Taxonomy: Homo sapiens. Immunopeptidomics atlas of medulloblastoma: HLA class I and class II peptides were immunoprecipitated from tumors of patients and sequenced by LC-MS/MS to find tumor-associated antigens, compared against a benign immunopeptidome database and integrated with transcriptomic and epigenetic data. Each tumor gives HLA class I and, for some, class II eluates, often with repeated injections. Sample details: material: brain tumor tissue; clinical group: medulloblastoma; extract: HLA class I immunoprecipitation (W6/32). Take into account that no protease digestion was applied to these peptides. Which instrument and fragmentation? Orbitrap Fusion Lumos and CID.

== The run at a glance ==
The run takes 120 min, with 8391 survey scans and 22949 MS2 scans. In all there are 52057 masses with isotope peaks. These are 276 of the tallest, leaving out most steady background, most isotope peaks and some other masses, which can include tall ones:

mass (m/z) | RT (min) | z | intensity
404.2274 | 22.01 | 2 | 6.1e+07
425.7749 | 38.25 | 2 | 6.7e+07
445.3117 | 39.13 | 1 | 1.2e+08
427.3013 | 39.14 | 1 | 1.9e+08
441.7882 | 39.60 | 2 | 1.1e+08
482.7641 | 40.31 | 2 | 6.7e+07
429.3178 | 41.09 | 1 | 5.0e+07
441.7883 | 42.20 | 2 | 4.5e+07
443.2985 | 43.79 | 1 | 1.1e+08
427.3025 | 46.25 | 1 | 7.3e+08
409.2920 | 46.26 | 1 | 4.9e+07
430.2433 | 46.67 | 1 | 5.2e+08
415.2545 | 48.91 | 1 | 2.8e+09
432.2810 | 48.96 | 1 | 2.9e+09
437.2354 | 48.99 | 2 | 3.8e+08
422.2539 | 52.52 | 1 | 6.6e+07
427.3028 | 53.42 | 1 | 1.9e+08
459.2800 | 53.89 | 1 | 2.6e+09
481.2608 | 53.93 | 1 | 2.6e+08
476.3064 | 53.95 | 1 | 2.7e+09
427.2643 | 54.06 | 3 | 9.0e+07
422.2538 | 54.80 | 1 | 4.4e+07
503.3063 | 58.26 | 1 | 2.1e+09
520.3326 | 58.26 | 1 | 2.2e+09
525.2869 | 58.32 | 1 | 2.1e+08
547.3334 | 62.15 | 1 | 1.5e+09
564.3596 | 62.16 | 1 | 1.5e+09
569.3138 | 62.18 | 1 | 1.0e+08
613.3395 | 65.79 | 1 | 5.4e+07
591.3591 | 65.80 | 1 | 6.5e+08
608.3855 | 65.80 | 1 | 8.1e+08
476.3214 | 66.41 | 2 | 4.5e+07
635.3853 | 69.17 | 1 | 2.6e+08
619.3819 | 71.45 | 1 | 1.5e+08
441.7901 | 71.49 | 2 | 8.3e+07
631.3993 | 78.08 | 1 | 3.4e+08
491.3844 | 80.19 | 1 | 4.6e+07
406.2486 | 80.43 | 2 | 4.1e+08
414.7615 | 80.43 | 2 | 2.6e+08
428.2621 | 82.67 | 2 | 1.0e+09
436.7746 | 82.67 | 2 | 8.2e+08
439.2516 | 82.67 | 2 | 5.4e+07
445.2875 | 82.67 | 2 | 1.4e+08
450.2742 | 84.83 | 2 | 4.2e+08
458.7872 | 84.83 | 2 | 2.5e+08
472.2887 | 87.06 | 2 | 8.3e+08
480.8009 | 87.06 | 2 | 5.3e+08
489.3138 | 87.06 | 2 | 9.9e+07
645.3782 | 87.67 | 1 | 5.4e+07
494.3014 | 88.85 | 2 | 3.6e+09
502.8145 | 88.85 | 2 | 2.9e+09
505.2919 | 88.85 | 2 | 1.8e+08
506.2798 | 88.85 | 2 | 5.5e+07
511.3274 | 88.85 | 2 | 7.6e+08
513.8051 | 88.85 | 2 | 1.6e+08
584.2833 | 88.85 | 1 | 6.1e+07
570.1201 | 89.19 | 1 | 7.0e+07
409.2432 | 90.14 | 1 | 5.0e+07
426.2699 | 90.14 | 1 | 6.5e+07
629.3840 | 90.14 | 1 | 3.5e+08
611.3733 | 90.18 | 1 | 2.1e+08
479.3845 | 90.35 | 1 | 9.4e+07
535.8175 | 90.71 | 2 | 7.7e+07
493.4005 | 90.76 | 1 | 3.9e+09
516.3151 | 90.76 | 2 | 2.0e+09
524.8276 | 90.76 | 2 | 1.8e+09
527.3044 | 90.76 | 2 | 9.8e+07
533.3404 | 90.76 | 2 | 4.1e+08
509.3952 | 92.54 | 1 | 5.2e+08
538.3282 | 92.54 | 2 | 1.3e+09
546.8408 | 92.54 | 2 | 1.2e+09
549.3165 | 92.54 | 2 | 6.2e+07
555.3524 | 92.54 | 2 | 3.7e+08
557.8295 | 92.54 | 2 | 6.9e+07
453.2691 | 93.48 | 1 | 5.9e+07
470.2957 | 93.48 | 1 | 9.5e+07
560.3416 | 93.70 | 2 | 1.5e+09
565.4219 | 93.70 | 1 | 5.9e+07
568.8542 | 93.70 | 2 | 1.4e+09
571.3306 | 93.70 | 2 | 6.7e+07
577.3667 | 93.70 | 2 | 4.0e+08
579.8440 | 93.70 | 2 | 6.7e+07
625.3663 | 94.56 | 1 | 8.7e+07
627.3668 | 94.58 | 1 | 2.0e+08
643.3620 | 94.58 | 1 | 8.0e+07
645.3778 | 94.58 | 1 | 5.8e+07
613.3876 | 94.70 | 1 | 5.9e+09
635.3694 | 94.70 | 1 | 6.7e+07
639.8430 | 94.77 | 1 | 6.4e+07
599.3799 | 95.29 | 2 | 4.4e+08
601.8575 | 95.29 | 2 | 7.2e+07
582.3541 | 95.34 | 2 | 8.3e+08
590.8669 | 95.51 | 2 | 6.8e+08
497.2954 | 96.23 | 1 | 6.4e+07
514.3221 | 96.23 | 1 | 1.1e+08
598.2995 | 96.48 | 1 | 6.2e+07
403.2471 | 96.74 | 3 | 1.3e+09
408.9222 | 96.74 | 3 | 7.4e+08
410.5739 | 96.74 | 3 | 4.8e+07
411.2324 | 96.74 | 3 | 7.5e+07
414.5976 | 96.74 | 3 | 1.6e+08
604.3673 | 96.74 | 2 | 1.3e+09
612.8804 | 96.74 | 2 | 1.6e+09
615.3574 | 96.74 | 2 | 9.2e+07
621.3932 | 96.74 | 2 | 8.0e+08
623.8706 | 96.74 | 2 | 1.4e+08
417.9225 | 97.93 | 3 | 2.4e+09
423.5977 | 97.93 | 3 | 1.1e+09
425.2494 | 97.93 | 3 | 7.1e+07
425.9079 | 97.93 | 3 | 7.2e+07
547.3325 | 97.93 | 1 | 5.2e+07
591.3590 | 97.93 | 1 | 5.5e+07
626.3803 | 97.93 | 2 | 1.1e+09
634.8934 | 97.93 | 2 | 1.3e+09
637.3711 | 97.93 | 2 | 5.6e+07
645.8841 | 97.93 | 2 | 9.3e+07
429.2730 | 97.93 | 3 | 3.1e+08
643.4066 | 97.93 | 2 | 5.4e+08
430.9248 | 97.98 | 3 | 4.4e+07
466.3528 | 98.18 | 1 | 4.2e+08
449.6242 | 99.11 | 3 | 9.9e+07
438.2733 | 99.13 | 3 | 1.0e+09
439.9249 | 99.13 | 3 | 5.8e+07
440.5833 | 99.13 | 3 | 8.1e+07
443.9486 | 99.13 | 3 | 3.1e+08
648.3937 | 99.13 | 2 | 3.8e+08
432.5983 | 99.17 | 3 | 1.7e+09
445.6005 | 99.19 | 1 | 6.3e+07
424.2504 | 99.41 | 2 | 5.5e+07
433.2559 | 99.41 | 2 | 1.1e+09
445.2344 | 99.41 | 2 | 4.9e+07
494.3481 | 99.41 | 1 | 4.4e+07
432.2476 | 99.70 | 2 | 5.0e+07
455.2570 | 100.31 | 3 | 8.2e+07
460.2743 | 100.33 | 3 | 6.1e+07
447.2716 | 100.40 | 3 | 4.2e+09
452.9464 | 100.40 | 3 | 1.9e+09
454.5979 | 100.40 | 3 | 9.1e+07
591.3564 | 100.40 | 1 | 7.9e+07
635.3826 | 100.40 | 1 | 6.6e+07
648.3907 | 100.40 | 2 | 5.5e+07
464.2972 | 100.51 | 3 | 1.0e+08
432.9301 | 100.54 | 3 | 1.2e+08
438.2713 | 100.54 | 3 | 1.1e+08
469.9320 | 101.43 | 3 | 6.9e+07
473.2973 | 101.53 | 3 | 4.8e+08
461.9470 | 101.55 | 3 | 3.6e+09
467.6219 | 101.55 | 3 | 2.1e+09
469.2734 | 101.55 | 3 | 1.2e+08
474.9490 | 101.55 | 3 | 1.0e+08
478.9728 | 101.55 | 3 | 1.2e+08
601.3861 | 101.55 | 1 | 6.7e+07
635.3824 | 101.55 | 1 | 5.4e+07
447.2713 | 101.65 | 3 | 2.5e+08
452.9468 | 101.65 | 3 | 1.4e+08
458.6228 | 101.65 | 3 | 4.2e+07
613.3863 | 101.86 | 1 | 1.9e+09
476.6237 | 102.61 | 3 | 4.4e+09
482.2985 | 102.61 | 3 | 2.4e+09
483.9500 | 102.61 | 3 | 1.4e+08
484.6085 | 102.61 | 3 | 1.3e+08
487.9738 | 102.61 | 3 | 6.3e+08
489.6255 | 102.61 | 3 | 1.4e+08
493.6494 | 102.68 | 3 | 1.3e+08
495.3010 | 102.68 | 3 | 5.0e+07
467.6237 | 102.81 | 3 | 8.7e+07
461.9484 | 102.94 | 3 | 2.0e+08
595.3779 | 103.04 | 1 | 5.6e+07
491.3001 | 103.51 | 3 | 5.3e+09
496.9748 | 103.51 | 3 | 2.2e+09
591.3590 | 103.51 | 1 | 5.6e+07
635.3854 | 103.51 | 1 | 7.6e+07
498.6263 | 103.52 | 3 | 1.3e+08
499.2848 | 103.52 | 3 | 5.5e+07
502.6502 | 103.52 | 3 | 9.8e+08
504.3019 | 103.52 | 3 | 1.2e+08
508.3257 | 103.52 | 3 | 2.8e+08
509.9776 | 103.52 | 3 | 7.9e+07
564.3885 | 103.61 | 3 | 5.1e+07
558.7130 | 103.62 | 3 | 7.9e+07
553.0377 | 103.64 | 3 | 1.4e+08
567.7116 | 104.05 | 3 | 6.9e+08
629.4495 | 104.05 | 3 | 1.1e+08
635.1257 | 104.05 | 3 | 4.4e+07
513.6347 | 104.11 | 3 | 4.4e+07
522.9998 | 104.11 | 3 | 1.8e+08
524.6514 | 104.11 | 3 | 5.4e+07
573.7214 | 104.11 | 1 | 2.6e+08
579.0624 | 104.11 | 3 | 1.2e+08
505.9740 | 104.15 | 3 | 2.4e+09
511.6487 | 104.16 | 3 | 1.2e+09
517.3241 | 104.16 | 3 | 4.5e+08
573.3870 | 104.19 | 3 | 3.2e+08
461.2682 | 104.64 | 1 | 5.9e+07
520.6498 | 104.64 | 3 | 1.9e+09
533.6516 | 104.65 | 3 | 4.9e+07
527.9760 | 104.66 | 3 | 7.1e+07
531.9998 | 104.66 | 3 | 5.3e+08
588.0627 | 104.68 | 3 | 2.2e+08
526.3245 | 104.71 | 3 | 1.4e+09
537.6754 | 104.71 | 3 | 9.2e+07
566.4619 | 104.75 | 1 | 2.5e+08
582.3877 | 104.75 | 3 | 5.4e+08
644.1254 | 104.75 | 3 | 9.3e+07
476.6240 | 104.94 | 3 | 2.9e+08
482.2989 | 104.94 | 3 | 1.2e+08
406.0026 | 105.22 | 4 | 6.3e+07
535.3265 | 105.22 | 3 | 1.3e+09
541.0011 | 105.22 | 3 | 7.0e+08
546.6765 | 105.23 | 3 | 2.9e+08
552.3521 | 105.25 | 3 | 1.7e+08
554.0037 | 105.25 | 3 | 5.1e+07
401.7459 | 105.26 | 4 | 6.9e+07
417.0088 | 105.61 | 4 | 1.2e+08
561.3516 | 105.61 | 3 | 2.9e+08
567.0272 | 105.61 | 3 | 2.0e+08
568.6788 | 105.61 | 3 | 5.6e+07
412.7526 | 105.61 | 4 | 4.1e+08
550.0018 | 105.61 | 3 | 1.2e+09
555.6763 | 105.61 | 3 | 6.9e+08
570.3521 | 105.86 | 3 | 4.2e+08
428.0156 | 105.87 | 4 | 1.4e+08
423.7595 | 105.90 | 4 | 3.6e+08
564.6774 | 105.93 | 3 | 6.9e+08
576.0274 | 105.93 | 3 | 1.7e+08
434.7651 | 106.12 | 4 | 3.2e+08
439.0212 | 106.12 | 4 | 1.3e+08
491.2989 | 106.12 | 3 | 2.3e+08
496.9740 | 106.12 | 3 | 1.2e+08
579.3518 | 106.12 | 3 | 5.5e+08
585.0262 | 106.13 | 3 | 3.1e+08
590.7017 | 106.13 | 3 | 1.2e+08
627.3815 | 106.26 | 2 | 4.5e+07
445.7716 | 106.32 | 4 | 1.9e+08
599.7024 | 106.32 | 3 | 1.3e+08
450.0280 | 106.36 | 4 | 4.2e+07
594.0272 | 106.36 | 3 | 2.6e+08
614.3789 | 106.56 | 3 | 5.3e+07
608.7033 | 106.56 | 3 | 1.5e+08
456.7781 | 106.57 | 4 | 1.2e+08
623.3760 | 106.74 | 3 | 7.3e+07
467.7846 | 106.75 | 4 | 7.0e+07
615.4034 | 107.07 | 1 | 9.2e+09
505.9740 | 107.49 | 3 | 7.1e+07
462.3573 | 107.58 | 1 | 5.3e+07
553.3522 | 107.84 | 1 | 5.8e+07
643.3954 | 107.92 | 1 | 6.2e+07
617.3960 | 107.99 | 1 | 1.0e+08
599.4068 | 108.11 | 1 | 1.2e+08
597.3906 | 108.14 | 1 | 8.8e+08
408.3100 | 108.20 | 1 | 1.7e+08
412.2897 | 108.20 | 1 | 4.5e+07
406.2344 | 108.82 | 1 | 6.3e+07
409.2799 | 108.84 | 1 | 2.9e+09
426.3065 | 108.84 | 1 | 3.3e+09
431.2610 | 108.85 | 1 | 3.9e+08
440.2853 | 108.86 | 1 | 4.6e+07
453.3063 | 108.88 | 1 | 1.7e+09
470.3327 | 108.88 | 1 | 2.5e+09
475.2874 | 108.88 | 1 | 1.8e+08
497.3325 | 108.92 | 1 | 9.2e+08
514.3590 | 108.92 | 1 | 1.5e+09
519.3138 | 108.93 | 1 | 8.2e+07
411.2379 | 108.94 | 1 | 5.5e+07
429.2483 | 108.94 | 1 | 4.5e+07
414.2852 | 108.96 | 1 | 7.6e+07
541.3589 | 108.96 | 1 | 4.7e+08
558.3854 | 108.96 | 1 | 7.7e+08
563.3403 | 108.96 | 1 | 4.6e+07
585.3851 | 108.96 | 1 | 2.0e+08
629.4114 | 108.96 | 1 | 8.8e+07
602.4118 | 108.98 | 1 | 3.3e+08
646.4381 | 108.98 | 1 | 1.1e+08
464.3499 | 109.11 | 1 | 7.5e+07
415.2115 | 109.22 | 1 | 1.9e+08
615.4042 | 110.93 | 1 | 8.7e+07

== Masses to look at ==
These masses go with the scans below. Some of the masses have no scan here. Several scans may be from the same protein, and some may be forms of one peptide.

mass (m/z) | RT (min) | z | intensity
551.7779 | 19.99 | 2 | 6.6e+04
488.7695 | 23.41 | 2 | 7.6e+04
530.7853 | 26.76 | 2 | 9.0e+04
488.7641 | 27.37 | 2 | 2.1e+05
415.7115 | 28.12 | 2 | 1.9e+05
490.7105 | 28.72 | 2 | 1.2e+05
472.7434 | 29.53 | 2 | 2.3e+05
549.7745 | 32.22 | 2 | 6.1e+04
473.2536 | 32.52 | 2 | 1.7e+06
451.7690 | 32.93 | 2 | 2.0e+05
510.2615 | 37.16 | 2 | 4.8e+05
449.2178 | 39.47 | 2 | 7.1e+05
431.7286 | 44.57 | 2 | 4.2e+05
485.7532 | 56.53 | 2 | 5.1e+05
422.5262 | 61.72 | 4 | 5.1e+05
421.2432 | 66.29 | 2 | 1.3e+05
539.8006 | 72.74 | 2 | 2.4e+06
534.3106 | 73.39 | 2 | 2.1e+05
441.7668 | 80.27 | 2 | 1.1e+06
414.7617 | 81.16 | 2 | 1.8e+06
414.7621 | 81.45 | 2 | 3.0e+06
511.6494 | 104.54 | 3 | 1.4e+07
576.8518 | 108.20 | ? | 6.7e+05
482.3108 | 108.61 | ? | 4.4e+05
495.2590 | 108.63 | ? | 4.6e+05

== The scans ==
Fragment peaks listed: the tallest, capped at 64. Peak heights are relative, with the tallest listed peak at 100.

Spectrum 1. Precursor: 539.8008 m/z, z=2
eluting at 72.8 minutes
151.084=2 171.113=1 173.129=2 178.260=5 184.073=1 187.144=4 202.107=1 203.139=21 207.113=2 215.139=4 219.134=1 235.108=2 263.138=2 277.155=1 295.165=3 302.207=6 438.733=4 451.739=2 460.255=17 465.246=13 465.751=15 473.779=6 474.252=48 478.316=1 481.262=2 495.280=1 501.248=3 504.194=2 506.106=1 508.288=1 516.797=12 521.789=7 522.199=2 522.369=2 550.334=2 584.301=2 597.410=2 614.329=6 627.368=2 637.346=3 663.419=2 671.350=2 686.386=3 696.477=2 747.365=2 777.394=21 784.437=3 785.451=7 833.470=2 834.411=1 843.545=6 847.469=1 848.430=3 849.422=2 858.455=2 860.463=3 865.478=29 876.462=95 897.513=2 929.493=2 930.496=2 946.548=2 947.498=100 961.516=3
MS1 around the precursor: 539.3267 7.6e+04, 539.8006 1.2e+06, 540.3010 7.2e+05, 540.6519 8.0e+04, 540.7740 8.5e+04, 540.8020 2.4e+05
Interpreted peaks:
203.139	y2 +AL
302.207	y3 +V
501.248	b4
614.329	b5 +I
777.394	b6 +Y
876.462	b7 +V
438.733	b7^2+
947.498	b8 +A
474.252	b8^2+
858.455	b7-H2O
929.493	b8-H2O
465.246	b8-H2O^2+
173.129	a2
171.113	int VA
263.138	int YV
277.155	int LY
465.751	b8-H2O^2+ iso1
930.496	b8-H2O iso1
Shortlist:
- SLYHIYVAL, probability 0.99
Protein: Heme oxygenase 1 (HMOX1, P09601)
Likely also present: TLSDLRVYL/2 at m/z 540.31, with b2 215.139, y2 295.165, y4 550.334, y5 663.419, b6 686.386, b7 785.451, y7 865.478

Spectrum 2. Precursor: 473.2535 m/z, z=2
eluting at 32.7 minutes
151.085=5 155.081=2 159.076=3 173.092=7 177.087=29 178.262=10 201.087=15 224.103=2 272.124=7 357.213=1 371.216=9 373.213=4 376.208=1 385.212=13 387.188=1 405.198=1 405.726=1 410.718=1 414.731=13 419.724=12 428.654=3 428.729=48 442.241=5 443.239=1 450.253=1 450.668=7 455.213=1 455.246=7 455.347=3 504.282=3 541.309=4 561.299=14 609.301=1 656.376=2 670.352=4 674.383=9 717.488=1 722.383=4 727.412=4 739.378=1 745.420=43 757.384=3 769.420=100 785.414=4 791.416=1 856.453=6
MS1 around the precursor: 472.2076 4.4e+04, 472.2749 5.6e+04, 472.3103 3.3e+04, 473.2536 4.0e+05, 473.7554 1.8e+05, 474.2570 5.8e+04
Interpreted peaks:
177.087	y2 +SA
405.198	y4 +EV
561.299	y5 +R
674.383	y6 +L
745.420	y7 +A
373.213	y7^2+
201.087	b2 +AE
272.124	b3 +A
385.212	b4 +L
541.309	b5 +R
670.352	b6 +E
769.420	b7 +V
856.453	b8 +S
428.729	b8^2+
159.076	y2-H2O
387.188	y4-H2O
656.376	y6-H2O
727.412	y7-H2O
376.208	b7-H2O^2+
419.724	b8-H2O^2+
173.092	a2
357.213	a4
Shortlist:
- AEALREVSA, probability 0.99
Protein: V-type proton ATPase subunit B, kidney isoform (ATP6V1B1, P15313) (or a close relative)

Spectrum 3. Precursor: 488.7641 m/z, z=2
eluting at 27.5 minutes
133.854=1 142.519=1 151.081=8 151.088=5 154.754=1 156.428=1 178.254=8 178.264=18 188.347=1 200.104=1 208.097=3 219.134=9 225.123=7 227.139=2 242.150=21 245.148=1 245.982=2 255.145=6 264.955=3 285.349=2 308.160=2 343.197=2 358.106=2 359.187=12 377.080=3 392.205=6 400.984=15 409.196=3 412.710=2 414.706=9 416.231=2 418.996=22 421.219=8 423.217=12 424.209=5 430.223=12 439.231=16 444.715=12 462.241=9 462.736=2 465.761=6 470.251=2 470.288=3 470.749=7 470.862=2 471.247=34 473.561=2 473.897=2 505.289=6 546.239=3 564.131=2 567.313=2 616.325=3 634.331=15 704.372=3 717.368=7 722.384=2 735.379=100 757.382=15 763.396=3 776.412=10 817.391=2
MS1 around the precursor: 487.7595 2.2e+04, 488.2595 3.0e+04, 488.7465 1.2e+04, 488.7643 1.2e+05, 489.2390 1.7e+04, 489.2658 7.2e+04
Interpreted peaks:
255.145	y2 +HV
392.205	y3 +H
505.289	y4 +L
634.331	y5 +E
735.379	y6 +T
242.150	b2 +IQ
343.197	b3 +T
722.384	b6 +ELH
430.223	b7^2+ +H
616.325	y5-H2O
717.368	y6-H2O
359.187	y6-H2O^2+
423.217	y7-H2O^2+
225.123	b2-NH3
567.313	b5-H2O
704.372	b6-H2O
421.219	b7-H2O^2+
Shortlist:
- IQTELHHV, probability 0.99
Protein: Rho guanine nucleotide exchange factor 2 (ARHGEF2, Q92974)

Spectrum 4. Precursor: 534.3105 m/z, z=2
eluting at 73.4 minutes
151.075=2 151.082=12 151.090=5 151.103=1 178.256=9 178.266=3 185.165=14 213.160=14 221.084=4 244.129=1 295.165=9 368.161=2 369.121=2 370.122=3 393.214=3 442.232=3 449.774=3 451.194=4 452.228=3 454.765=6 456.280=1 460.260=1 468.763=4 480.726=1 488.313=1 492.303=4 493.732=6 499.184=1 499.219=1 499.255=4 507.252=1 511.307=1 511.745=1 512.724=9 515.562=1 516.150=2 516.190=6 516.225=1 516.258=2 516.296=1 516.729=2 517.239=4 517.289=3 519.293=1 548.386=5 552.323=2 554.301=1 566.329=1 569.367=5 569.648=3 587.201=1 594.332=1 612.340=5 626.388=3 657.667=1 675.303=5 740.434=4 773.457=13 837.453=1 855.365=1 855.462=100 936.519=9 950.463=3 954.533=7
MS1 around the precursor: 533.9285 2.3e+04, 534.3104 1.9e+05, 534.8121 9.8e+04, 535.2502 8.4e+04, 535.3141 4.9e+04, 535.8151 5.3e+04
Interpreted peaks:
295.165	y2 +YL
442.232	y3 +F
499.255	y4 +G
612.340	y5 +I
740.434	y6 +K
855.462	y7 +D
954.533	y8 +V
213.160	b2 +IV
456.280	b4 +DK
569.367	b5 +I
626.388	b6 +G
773.457	b7 +F
936.519	b8 +Y
468.763	b8^2+
837.453	y7-H2O
185.165	a2
244.129	int DK
368.161	int GFY
Shortlist:
- IVDKIGFYL, probability 0.99
Protein: Importin-7 (IPO7, O95373)

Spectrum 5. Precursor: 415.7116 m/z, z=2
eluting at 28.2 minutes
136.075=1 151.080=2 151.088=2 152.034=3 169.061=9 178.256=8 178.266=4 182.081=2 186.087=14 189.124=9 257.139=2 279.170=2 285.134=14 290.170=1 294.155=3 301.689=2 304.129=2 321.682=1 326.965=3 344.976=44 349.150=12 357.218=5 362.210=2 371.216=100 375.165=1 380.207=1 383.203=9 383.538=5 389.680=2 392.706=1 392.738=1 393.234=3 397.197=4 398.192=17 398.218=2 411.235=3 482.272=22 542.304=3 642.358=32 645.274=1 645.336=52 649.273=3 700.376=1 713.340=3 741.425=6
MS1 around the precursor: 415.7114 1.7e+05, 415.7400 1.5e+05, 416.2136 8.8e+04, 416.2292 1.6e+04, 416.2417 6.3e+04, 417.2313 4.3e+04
Interpreted peaks:
411.235	y4
482.272	y5 +A
645.336	y6 +Y
186.087	b2 +GQ
349.150	b3 +Y
713.340	b7
169.061	b2-NH3
294.155	int GHV
136.075	immonium Y
Shortlist:
- GQYAGHVV, probability 0.95
Protein: Cytoskeleton-associated protein 5 (CKAP5, Q14008)

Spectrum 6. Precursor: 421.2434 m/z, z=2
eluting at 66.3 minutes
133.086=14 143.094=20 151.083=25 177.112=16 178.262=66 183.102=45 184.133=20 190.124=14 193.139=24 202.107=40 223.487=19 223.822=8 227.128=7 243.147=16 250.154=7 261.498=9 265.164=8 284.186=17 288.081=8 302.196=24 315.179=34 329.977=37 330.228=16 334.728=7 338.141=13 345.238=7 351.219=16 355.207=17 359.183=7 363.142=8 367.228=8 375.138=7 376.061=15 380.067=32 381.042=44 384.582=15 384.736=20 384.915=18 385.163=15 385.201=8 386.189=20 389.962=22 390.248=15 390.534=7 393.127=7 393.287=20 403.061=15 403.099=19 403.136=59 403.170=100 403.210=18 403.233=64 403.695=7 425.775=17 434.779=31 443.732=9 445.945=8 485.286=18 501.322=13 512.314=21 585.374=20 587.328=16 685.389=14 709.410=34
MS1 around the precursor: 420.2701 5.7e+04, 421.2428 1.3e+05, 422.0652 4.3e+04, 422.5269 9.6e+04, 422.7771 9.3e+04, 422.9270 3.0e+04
Interpreted peaks: -
Shortlist: no peptide assigned

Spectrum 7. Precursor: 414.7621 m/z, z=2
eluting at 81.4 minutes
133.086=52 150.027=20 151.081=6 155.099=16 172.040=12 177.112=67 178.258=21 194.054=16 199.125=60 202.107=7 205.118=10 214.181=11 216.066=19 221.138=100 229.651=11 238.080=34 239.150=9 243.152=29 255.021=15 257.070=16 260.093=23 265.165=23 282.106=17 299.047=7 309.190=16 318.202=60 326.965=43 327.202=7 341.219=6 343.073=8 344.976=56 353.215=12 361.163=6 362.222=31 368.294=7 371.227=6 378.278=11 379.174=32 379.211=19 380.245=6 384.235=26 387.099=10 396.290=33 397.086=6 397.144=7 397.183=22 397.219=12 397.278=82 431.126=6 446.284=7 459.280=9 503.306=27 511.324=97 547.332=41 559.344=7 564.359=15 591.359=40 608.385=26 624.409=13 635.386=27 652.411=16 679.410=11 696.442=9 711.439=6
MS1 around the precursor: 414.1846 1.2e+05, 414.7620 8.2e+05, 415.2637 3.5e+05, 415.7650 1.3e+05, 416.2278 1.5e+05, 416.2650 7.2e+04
Interpreted peaks:
205.118	y2 +SV
318.202	y3 +I
559.344	y6 +AGL
341.219	b4
511.324	b6 +GL
624.409	b7 +I
711.439	b8 +S
Shortlist:
- GLVAGLISV, probability 0.90
Protein: Blood group Rh(D) polypeptide (RHD, Q02161)

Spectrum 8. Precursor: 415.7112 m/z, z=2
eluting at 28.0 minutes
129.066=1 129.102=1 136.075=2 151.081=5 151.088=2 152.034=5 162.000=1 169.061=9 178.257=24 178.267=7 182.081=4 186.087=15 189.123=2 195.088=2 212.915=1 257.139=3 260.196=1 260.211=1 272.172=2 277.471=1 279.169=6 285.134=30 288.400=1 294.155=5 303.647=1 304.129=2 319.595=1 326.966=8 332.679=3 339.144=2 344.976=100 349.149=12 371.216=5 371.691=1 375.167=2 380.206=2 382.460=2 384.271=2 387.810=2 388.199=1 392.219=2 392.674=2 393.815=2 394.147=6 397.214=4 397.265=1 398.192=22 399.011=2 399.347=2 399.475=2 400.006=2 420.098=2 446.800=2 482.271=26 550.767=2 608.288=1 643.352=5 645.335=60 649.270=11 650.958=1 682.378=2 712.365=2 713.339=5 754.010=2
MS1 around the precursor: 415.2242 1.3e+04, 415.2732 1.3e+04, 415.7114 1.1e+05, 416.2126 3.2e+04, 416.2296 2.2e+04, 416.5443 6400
The same precursor as scan 5 and at about the same time. Recurring here: that scan's b2, b3, b7, y5 and y6.
Interpreted peaks:
482.271	y5
645.335	y6 +Y
186.087	b2 +GQ
349.149	b3 +Y
713.339	b7
169.061	b2-NH3
294.155	int GHV
136.075	immonium Y
Shortlist:
- GQYAGHVV, probability 0.85
Protein: Cytoskeleton-associated protein 5 (CKAP5, Q14008)

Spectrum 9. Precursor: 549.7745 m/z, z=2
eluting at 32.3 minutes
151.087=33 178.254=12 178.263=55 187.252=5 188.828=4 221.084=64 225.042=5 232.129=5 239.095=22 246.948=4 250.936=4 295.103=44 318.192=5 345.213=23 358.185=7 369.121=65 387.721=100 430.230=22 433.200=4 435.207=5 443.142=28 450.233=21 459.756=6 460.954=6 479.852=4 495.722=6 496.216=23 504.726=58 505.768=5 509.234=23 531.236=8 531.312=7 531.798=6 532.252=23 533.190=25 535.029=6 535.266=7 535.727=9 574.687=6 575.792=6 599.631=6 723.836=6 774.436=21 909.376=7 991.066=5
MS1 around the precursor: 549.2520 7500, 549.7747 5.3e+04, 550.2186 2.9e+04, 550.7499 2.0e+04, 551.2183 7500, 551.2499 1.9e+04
Interpreted peaks: -
Shortlist: unassigned

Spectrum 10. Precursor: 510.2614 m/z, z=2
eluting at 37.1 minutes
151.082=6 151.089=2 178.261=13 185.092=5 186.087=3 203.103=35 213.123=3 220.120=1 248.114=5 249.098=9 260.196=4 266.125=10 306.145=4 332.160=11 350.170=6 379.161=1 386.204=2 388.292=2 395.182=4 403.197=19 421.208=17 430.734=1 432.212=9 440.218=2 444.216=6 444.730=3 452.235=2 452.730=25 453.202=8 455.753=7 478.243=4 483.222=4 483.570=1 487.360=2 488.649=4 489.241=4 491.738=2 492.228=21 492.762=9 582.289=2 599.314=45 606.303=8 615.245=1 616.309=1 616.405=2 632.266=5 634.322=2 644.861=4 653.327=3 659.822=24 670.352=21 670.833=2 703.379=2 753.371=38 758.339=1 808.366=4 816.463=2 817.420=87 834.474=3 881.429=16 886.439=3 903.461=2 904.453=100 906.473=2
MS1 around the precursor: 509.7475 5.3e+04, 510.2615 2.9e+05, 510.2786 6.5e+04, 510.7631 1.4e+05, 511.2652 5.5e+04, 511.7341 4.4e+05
Interpreted peaks:
203.103	y2 +SP
350.170	y3 +F
421.208	y4 +A
634.322	y6 +NV
386.204	b3 +KEQ
599.314	b5 +NV
670.352	b6 +A
817.420	b7 +F
904.453	b8 +S
452.730	b8^2+
185.092	y2-H2O
332.160	y3-H2O
403.197	y4-H2O
616.309	y6-H2O
483.222	b4-NH3
582.289	b5-NH3
653.327	b6-NH3
886.439	b8-H2O
444.216	b8-NH3^2+
306.145	int AFS
Shortlist:
- KEQNVAFSP, probability 0.99
Protein: Dihydropyrimidine dehydrogenase [NADP(+)] (DPYD, Q12882)

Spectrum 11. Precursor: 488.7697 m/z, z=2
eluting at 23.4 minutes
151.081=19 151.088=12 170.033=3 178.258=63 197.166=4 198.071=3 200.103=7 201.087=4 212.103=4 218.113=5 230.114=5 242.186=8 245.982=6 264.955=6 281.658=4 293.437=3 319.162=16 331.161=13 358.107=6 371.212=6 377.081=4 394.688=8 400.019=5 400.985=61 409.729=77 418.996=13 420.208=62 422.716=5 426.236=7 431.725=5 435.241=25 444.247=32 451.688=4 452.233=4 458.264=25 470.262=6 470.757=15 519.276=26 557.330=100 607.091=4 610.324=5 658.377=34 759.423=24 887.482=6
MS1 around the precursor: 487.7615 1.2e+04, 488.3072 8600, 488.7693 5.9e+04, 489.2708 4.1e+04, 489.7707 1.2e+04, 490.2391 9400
Interpreted peaks:
218.113	y2 +QA
319.162	y3 +T
420.208	y4 +T
519.276	y5 +V
458.264	b4
557.330	b5 +V
658.377	b6 +T
759.423	b7 +T
887.482	b8 +Q
444.247	b8^2+
200.103	y2-H2O
201.087	y2-NH3
371.212	b7-H2O^2+
435.241	b8-H2O^2+
212.103	int TQ-H2O
230.114	int TQ
331.161	int TTQ
Shortlist:
- KETVVTTQA, probability 0.99
Protein: SR-related and CTD-associated factor 8 (SCAF8, Q9UPN6)

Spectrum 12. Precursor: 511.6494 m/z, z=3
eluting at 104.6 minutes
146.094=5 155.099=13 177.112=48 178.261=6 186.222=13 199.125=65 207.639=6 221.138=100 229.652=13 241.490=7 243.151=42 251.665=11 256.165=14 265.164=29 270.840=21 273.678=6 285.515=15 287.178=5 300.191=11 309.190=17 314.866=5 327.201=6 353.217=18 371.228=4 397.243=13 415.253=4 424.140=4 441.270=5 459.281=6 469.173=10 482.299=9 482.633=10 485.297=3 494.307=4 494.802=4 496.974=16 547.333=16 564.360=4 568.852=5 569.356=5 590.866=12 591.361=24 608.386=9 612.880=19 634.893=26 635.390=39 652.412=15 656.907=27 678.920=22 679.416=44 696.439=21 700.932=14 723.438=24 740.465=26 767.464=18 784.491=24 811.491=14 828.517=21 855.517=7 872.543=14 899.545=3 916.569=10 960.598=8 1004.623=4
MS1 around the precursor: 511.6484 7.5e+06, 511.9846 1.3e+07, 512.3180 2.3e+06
Interpreted peaks: -
Shortlist: no reliable match

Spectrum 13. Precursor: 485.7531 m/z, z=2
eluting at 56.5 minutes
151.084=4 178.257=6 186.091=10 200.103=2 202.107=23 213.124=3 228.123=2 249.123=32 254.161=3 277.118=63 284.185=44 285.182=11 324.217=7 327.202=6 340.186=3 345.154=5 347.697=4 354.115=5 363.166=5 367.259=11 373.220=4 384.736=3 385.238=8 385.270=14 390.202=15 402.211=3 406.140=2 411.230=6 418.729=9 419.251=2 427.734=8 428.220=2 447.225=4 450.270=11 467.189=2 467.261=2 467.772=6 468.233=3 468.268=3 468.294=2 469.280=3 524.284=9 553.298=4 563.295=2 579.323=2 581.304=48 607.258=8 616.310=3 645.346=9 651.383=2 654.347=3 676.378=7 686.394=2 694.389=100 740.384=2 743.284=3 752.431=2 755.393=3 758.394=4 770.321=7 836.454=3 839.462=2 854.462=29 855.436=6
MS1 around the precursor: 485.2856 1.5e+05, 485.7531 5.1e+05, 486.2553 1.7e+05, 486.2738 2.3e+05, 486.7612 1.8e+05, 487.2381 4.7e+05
Interpreted peaks:
467.261	y4
524.284	y5 +G
581.304	y6 +G
694.389	y7 +I
347.697	y7^2+
277.118	b2 +FE
390.202	b3 +I
447.225	b4 +G
855.436	b8
428.220	b8^2+
563.295	y6-H2O
676.378	y7-H2O
249.123	a2
Shortlist:
- FEIGGTIHP, probability 0.99
Protein: Glycerol-3-phosphate acyltransferase 3 (GPAT3, Q53EU6)
Likely also present: VLNPETTVV/2 at m/z 486.27, with b3 327.202, y4 419.251, b5 553.298, y6 645.346, b6 654.347, b7 755.393, b8 854.462

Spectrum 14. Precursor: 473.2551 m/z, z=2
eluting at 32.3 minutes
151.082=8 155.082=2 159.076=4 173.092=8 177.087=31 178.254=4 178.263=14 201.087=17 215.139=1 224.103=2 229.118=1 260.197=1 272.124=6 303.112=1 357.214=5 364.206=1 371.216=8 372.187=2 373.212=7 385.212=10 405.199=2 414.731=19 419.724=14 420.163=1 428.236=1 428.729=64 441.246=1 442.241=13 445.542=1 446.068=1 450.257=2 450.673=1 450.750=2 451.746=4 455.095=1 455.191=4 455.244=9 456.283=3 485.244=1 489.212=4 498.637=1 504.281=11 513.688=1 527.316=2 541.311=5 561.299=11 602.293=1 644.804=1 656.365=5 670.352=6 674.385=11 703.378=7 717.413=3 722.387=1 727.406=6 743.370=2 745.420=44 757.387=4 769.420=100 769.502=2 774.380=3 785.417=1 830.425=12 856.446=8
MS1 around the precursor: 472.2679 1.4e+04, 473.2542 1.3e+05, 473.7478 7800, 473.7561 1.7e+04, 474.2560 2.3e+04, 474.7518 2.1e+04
The same precursor as scan 2 and at about the same time. Shared peaks include that scan's b8, b8^2+, y2, y4, y5, y6, y7 and y7^2+.
Interpreted peaks:
177.087	y2 +SA
405.199	y4 +EV
561.299	y5 +R
674.385	y6 +L
745.420	y7 +A
373.212	y7^2+
201.087	b2 +AE
272.124	b3 +A
385.212	b4 +L
541.311	b5 +R
670.352	b6 +E
769.420	b7 +V
856.446	b8 +S
428.729	b8^2+
159.076	y2-H2O
656.365	y6-H2O
727.406	y7-H2O
364.206	y7-H2O^2+
419.724	b8-H2O^2+
173.092	a2
357.214	a4
229.118	int EV
Shortlist:
- AEALREVSA, probability 0.99
Protein: V-type proton ATPase subunit B, kidney isoform (ATP6V1B1, P15313) (or a close relative)

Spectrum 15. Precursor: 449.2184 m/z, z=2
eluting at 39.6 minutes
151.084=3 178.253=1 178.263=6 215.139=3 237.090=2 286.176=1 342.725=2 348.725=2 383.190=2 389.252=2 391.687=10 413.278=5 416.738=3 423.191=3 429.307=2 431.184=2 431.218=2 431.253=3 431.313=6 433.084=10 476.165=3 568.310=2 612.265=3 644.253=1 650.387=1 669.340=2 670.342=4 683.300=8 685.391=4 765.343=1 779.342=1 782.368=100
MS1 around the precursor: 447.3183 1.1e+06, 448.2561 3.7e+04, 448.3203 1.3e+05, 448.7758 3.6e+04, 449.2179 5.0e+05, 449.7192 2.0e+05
Interpreted peaks:
215.139	y2 +VP
286.176	y3 +A
568.310	y6 +PNA
612.265	b6
683.300	b7 +A
782.368	b8 +V
765.343	b8-NH3
Shortlist:
- AEEPNAAVP, probability 0.99
Protein: Heat shock protein HSP 90-beta (HSP90AB1, P08238)

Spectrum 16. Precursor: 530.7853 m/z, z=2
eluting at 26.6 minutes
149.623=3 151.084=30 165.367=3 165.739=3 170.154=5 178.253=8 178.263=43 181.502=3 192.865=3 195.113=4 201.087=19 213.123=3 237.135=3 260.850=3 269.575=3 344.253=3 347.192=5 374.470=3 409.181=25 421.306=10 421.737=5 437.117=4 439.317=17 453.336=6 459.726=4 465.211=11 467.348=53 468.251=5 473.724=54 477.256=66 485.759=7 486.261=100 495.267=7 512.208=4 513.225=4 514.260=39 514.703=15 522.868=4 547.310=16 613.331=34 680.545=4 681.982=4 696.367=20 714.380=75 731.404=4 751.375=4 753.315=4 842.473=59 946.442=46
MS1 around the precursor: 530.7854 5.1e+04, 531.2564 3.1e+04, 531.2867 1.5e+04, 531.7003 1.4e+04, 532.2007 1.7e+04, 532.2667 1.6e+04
Interpreted peaks:
347.192	y3 +KEA
547.310	y5 +VT
514.260	b4
613.331	b5 +V
714.380	b6 +T
842.473	b7 +K
421.737	b7^2+
486.261	b8^2+ +E
201.087	y2-H2O
696.367	b6-H2O
477.256	b8-H2O^2+
Shortlist:
- REIDVTKEA, probability 0.99
Protein: Kinesin-like protein KIF9 (KIF9, Q9HAQ2)

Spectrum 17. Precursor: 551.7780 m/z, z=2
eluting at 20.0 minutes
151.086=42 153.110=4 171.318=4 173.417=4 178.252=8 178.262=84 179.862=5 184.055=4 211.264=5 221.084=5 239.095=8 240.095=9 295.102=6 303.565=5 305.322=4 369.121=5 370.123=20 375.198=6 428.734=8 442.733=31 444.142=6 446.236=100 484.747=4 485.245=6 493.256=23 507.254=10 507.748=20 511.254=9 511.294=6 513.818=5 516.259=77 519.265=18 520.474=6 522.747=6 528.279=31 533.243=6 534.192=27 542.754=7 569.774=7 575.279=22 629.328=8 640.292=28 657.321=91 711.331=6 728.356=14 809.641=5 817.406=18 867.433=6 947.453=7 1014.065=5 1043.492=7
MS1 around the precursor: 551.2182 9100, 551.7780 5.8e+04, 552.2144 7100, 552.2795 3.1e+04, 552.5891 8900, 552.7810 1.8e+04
Interpreted peaks:
375.198	y3 +REA
446.236	y4 +A
575.279	y5 +E
817.406	y7 +LE
528.279	b4
657.321	b5 +E
728.356	b6 +A
442.733	b7^2+ +R
507.254	b8^2+ +E
511.254	b4-NH3
640.292	b5-NH3
711.331	b6-NH3
867.433	b7-NH3
629.328	a5
Shortlist:
- RELEEAREA, probability 0.99
Protein: KN motif and ankyrin repeat domain-containing protein 3 (KANK3, Q6NY19)

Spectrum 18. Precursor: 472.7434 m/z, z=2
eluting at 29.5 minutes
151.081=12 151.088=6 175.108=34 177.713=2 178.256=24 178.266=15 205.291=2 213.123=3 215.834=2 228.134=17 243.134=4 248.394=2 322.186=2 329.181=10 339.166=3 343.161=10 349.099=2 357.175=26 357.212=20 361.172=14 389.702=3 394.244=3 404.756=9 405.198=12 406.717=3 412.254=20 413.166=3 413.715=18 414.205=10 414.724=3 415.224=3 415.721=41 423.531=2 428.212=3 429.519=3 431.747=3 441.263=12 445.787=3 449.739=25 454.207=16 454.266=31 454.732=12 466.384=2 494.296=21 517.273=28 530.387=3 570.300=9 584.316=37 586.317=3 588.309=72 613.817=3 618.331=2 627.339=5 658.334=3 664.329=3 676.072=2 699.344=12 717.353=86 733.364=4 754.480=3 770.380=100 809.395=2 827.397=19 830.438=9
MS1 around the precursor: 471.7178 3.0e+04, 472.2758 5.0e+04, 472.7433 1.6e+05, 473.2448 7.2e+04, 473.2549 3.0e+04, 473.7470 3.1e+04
Interpreted peaks:
175.108	y2 +GV
361.172	y4 +GE
517.273	y5 +R
588.309	y6 +A
717.353	y7 +E
830.438	y8 +I
415.721	y8^2+
228.134	b3 +GGI
357.175	b4 +E
428.212	b5 +A
584.316	b6 +R
770.380	b8 +GE
827.397	b9 +G
414.205	b9^2+
343.161	y4-H2O
570.300	y6-H2O
699.344	y7-H2O
406.717	y8-H2O^2+
339.166	b4-H2O
809.395	b9-H2O
405.198	b9-H2O^2+
329.181	a4
243.134	int IE
Shortlist:
- GGIEARGEGV, probability 0.99
Protein: Thyroid transcription factor 1-associated protein 26 (CCDC59, Q9P031)

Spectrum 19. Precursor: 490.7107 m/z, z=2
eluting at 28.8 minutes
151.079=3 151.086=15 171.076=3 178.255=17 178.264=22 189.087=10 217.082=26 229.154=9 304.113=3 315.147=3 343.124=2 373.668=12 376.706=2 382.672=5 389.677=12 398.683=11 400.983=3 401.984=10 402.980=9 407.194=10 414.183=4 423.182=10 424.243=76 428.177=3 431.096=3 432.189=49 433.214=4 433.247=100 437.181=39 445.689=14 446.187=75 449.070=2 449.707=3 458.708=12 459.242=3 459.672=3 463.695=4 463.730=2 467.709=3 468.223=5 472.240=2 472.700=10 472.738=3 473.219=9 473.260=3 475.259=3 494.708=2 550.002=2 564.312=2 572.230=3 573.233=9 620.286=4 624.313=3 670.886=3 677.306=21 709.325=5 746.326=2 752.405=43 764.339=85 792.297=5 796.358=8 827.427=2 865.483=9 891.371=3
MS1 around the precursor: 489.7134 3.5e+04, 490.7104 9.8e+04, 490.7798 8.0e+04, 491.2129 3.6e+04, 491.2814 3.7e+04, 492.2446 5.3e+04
Interpreted peaks:
473.219	y4
620.286	y5 +F
677.306	y6 +G
764.339	y7 +S
382.672	y7^2+
217.082	b2 +SE
304.113	b3 +S
792.297	b7
891.371	b8 +V
446.187	b8^2+
746.326	y7-H2O
373.668	y7-H2O^2+
343.124	b4-H2O
437.181	b8-H2O^2+
189.087	a2
458.708	precursor-CH4SO^2+
Shortlist:
- SESGFHM[Oxidation]VA, probability 0.99
Protein: BTB/POZ domain-containing protein KCTD12 (KCTD12, Q96CX2)

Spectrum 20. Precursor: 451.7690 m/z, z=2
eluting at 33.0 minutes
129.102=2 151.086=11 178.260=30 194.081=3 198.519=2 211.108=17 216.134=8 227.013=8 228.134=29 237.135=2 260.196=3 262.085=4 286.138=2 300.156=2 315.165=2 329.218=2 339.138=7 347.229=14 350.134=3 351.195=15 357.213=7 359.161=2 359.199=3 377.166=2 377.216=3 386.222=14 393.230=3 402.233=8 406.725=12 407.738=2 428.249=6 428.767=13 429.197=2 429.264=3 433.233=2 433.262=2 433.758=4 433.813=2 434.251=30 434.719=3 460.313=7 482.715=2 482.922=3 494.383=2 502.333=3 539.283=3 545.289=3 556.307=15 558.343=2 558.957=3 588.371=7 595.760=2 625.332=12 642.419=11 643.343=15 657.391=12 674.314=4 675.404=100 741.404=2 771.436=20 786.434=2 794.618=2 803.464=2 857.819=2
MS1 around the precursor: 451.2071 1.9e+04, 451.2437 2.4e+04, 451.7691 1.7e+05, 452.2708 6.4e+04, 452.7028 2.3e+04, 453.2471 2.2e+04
Interpreted peaks:
260.196	y2 +KI
347.229	y3 +S
460.313	y4 +I
588.371	y5 +Q
675.404	y6 +S
803.464	y7 +Q
402.233	y7^2+
228.134	b2 +VQ
315.165	b3 +S
556.307	b5 +QI
643.343	b6 +S
771.436	b7 +K
386.222	b7^2+
329.218	y3-H2O
657.391	y6-H2O
786.434	y7-NH3
393.230	y7-H2O^2+
211.108	b2-NH3
539.283	b5-NH3
625.332	b6-H2O
377.216	b7-H2O^2+
216.134	int SK
Shortlist:
- VQSQISKI, probability 0.99
Protein: Nesprin-2 (SYNE2, Q8WXH0)

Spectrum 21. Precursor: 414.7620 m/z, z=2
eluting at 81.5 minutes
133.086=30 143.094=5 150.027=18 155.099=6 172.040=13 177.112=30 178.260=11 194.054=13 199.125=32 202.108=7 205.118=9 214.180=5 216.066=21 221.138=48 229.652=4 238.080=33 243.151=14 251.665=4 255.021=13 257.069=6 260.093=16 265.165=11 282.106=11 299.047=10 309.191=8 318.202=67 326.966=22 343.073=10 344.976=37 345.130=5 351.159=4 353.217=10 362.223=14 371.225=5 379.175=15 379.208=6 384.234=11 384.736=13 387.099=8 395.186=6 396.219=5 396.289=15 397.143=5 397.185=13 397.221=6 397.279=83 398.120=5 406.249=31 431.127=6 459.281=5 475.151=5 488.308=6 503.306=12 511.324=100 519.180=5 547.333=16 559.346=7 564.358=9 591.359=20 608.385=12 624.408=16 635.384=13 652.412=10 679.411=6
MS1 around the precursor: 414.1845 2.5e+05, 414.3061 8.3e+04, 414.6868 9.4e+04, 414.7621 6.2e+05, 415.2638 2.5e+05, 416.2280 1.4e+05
Same precursor as scan 7 and at about the same time. Shared peaks include that scan's b6, b7, y2, y3 and y6.
Interpreted peaks:
205.118	y2 +SV
318.202	y3 +I
488.308	y5 +GL
559.346	y6 +A
511.324	b6
624.408	b7 +I
406.249	precursor-NH3^2+
Shortlist:
- GLVAGLISV, probability 0.90
Protein: Blood group Rh(D) polypeptide (RHD, Q02161)

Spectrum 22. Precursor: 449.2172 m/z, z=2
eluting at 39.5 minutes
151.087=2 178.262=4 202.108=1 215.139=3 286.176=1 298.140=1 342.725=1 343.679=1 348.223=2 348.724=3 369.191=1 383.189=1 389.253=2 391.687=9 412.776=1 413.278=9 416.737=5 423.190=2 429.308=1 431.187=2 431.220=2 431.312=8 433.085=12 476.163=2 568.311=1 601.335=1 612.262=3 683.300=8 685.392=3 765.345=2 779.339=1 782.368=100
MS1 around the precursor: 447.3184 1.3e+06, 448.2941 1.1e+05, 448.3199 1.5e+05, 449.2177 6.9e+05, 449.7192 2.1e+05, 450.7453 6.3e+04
Same precursor as scan 15 and at about the same time. Recurring here: that scan's b6, b7, b8, y2, y3 and y6.
Interpreted peaks:
215.139	y2 +VP
286.176	y3 +A
568.311	y6 +PNA
612.262	b6
683.300	b7 +A
782.368	b8 +V
765.345	b8-NH3
Shortlist:
- AEEPNAAVP, probability 0.95
Protein: Heat shock protein HSP 90-beta (HSP90AB1, P08238)

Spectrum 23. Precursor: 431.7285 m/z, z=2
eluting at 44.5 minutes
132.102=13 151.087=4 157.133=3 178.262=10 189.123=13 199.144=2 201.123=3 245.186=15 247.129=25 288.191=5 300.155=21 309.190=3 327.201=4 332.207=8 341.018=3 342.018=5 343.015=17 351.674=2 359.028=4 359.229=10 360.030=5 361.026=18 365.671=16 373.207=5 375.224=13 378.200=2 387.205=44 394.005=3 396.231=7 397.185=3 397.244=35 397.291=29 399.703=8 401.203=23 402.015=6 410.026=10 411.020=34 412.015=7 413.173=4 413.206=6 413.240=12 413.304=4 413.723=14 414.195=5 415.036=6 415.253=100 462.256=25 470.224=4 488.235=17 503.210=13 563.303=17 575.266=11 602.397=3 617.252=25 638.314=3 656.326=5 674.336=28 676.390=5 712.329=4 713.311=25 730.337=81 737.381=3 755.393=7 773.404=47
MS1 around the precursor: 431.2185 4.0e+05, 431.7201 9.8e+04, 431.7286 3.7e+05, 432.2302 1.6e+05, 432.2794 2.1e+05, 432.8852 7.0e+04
Interpreted peaks:
189.123	y2 +VA
288.191	y3 +V
375.224	y4 +S
462.256	y5 +S
563.303	y6 +T
676.390	y7 +I
300.155	b3 +GEI
401.203	b4 +T
488.235	b5 +S
575.266	b6 +S
674.336	b7 +V
773.404	b8 +V
470.224	b5-H2O
656.326	b7-H2O
755.393	b8-H2O
373.207	a4
Shortlist:
- GEITSSVVA, probability 0.99
Protein: Oligophrenin-1 (OPHN1, O60890)

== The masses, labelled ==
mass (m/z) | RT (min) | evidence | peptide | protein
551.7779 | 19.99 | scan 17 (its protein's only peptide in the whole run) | RELEEAREA | KANK3 (rests on one peptide)
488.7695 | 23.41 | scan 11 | KETVVTTQA | SCAF8
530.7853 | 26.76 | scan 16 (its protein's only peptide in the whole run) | REIDVTKEA | KIF9 (rests on one peptide)
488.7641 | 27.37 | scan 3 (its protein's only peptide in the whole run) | IQTELHHV | ARHGEF2 (rests on one peptide)
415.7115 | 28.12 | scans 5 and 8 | GQYAGHVV | CKAP5
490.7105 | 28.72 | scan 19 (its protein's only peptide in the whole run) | SESGFHM[Oxidation]VA | KCTD12 (rests on one peptide)
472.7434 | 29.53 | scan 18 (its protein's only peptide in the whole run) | GGIEARGEGV | CCDC59 (rests on one peptide)
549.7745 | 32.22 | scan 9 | unknown | -
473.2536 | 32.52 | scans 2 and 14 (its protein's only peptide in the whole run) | AEALREVSA | ATP6V1B1 (or a close relative) (rests on one peptide)
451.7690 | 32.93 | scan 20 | VQSQISKI | SYNE2
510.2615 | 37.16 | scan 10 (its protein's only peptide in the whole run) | KEQNVAFSP | DPYD (rests on one peptide)
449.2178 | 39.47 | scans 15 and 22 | AEEPNAAVP | HSP90AB1
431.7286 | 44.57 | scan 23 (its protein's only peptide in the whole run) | GEITSSVVA | OPHN1 (rests on one peptide)
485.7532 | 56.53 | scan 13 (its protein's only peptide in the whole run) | FEIGGTIHP | GPAT3 (rests on one peptide)
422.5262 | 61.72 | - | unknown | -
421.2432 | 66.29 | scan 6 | unknown | -
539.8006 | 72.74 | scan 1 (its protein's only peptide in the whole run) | SLYHIYVAL | HMOX1 (rests on one peptide)
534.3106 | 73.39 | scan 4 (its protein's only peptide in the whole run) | IVDKIGFYL | IPO7 (rests on one peptide)
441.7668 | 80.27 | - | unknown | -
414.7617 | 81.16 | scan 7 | GLVAGLISV | RHD
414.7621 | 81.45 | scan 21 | GLVAGLISV | RHD
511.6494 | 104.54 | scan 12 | unknown | -
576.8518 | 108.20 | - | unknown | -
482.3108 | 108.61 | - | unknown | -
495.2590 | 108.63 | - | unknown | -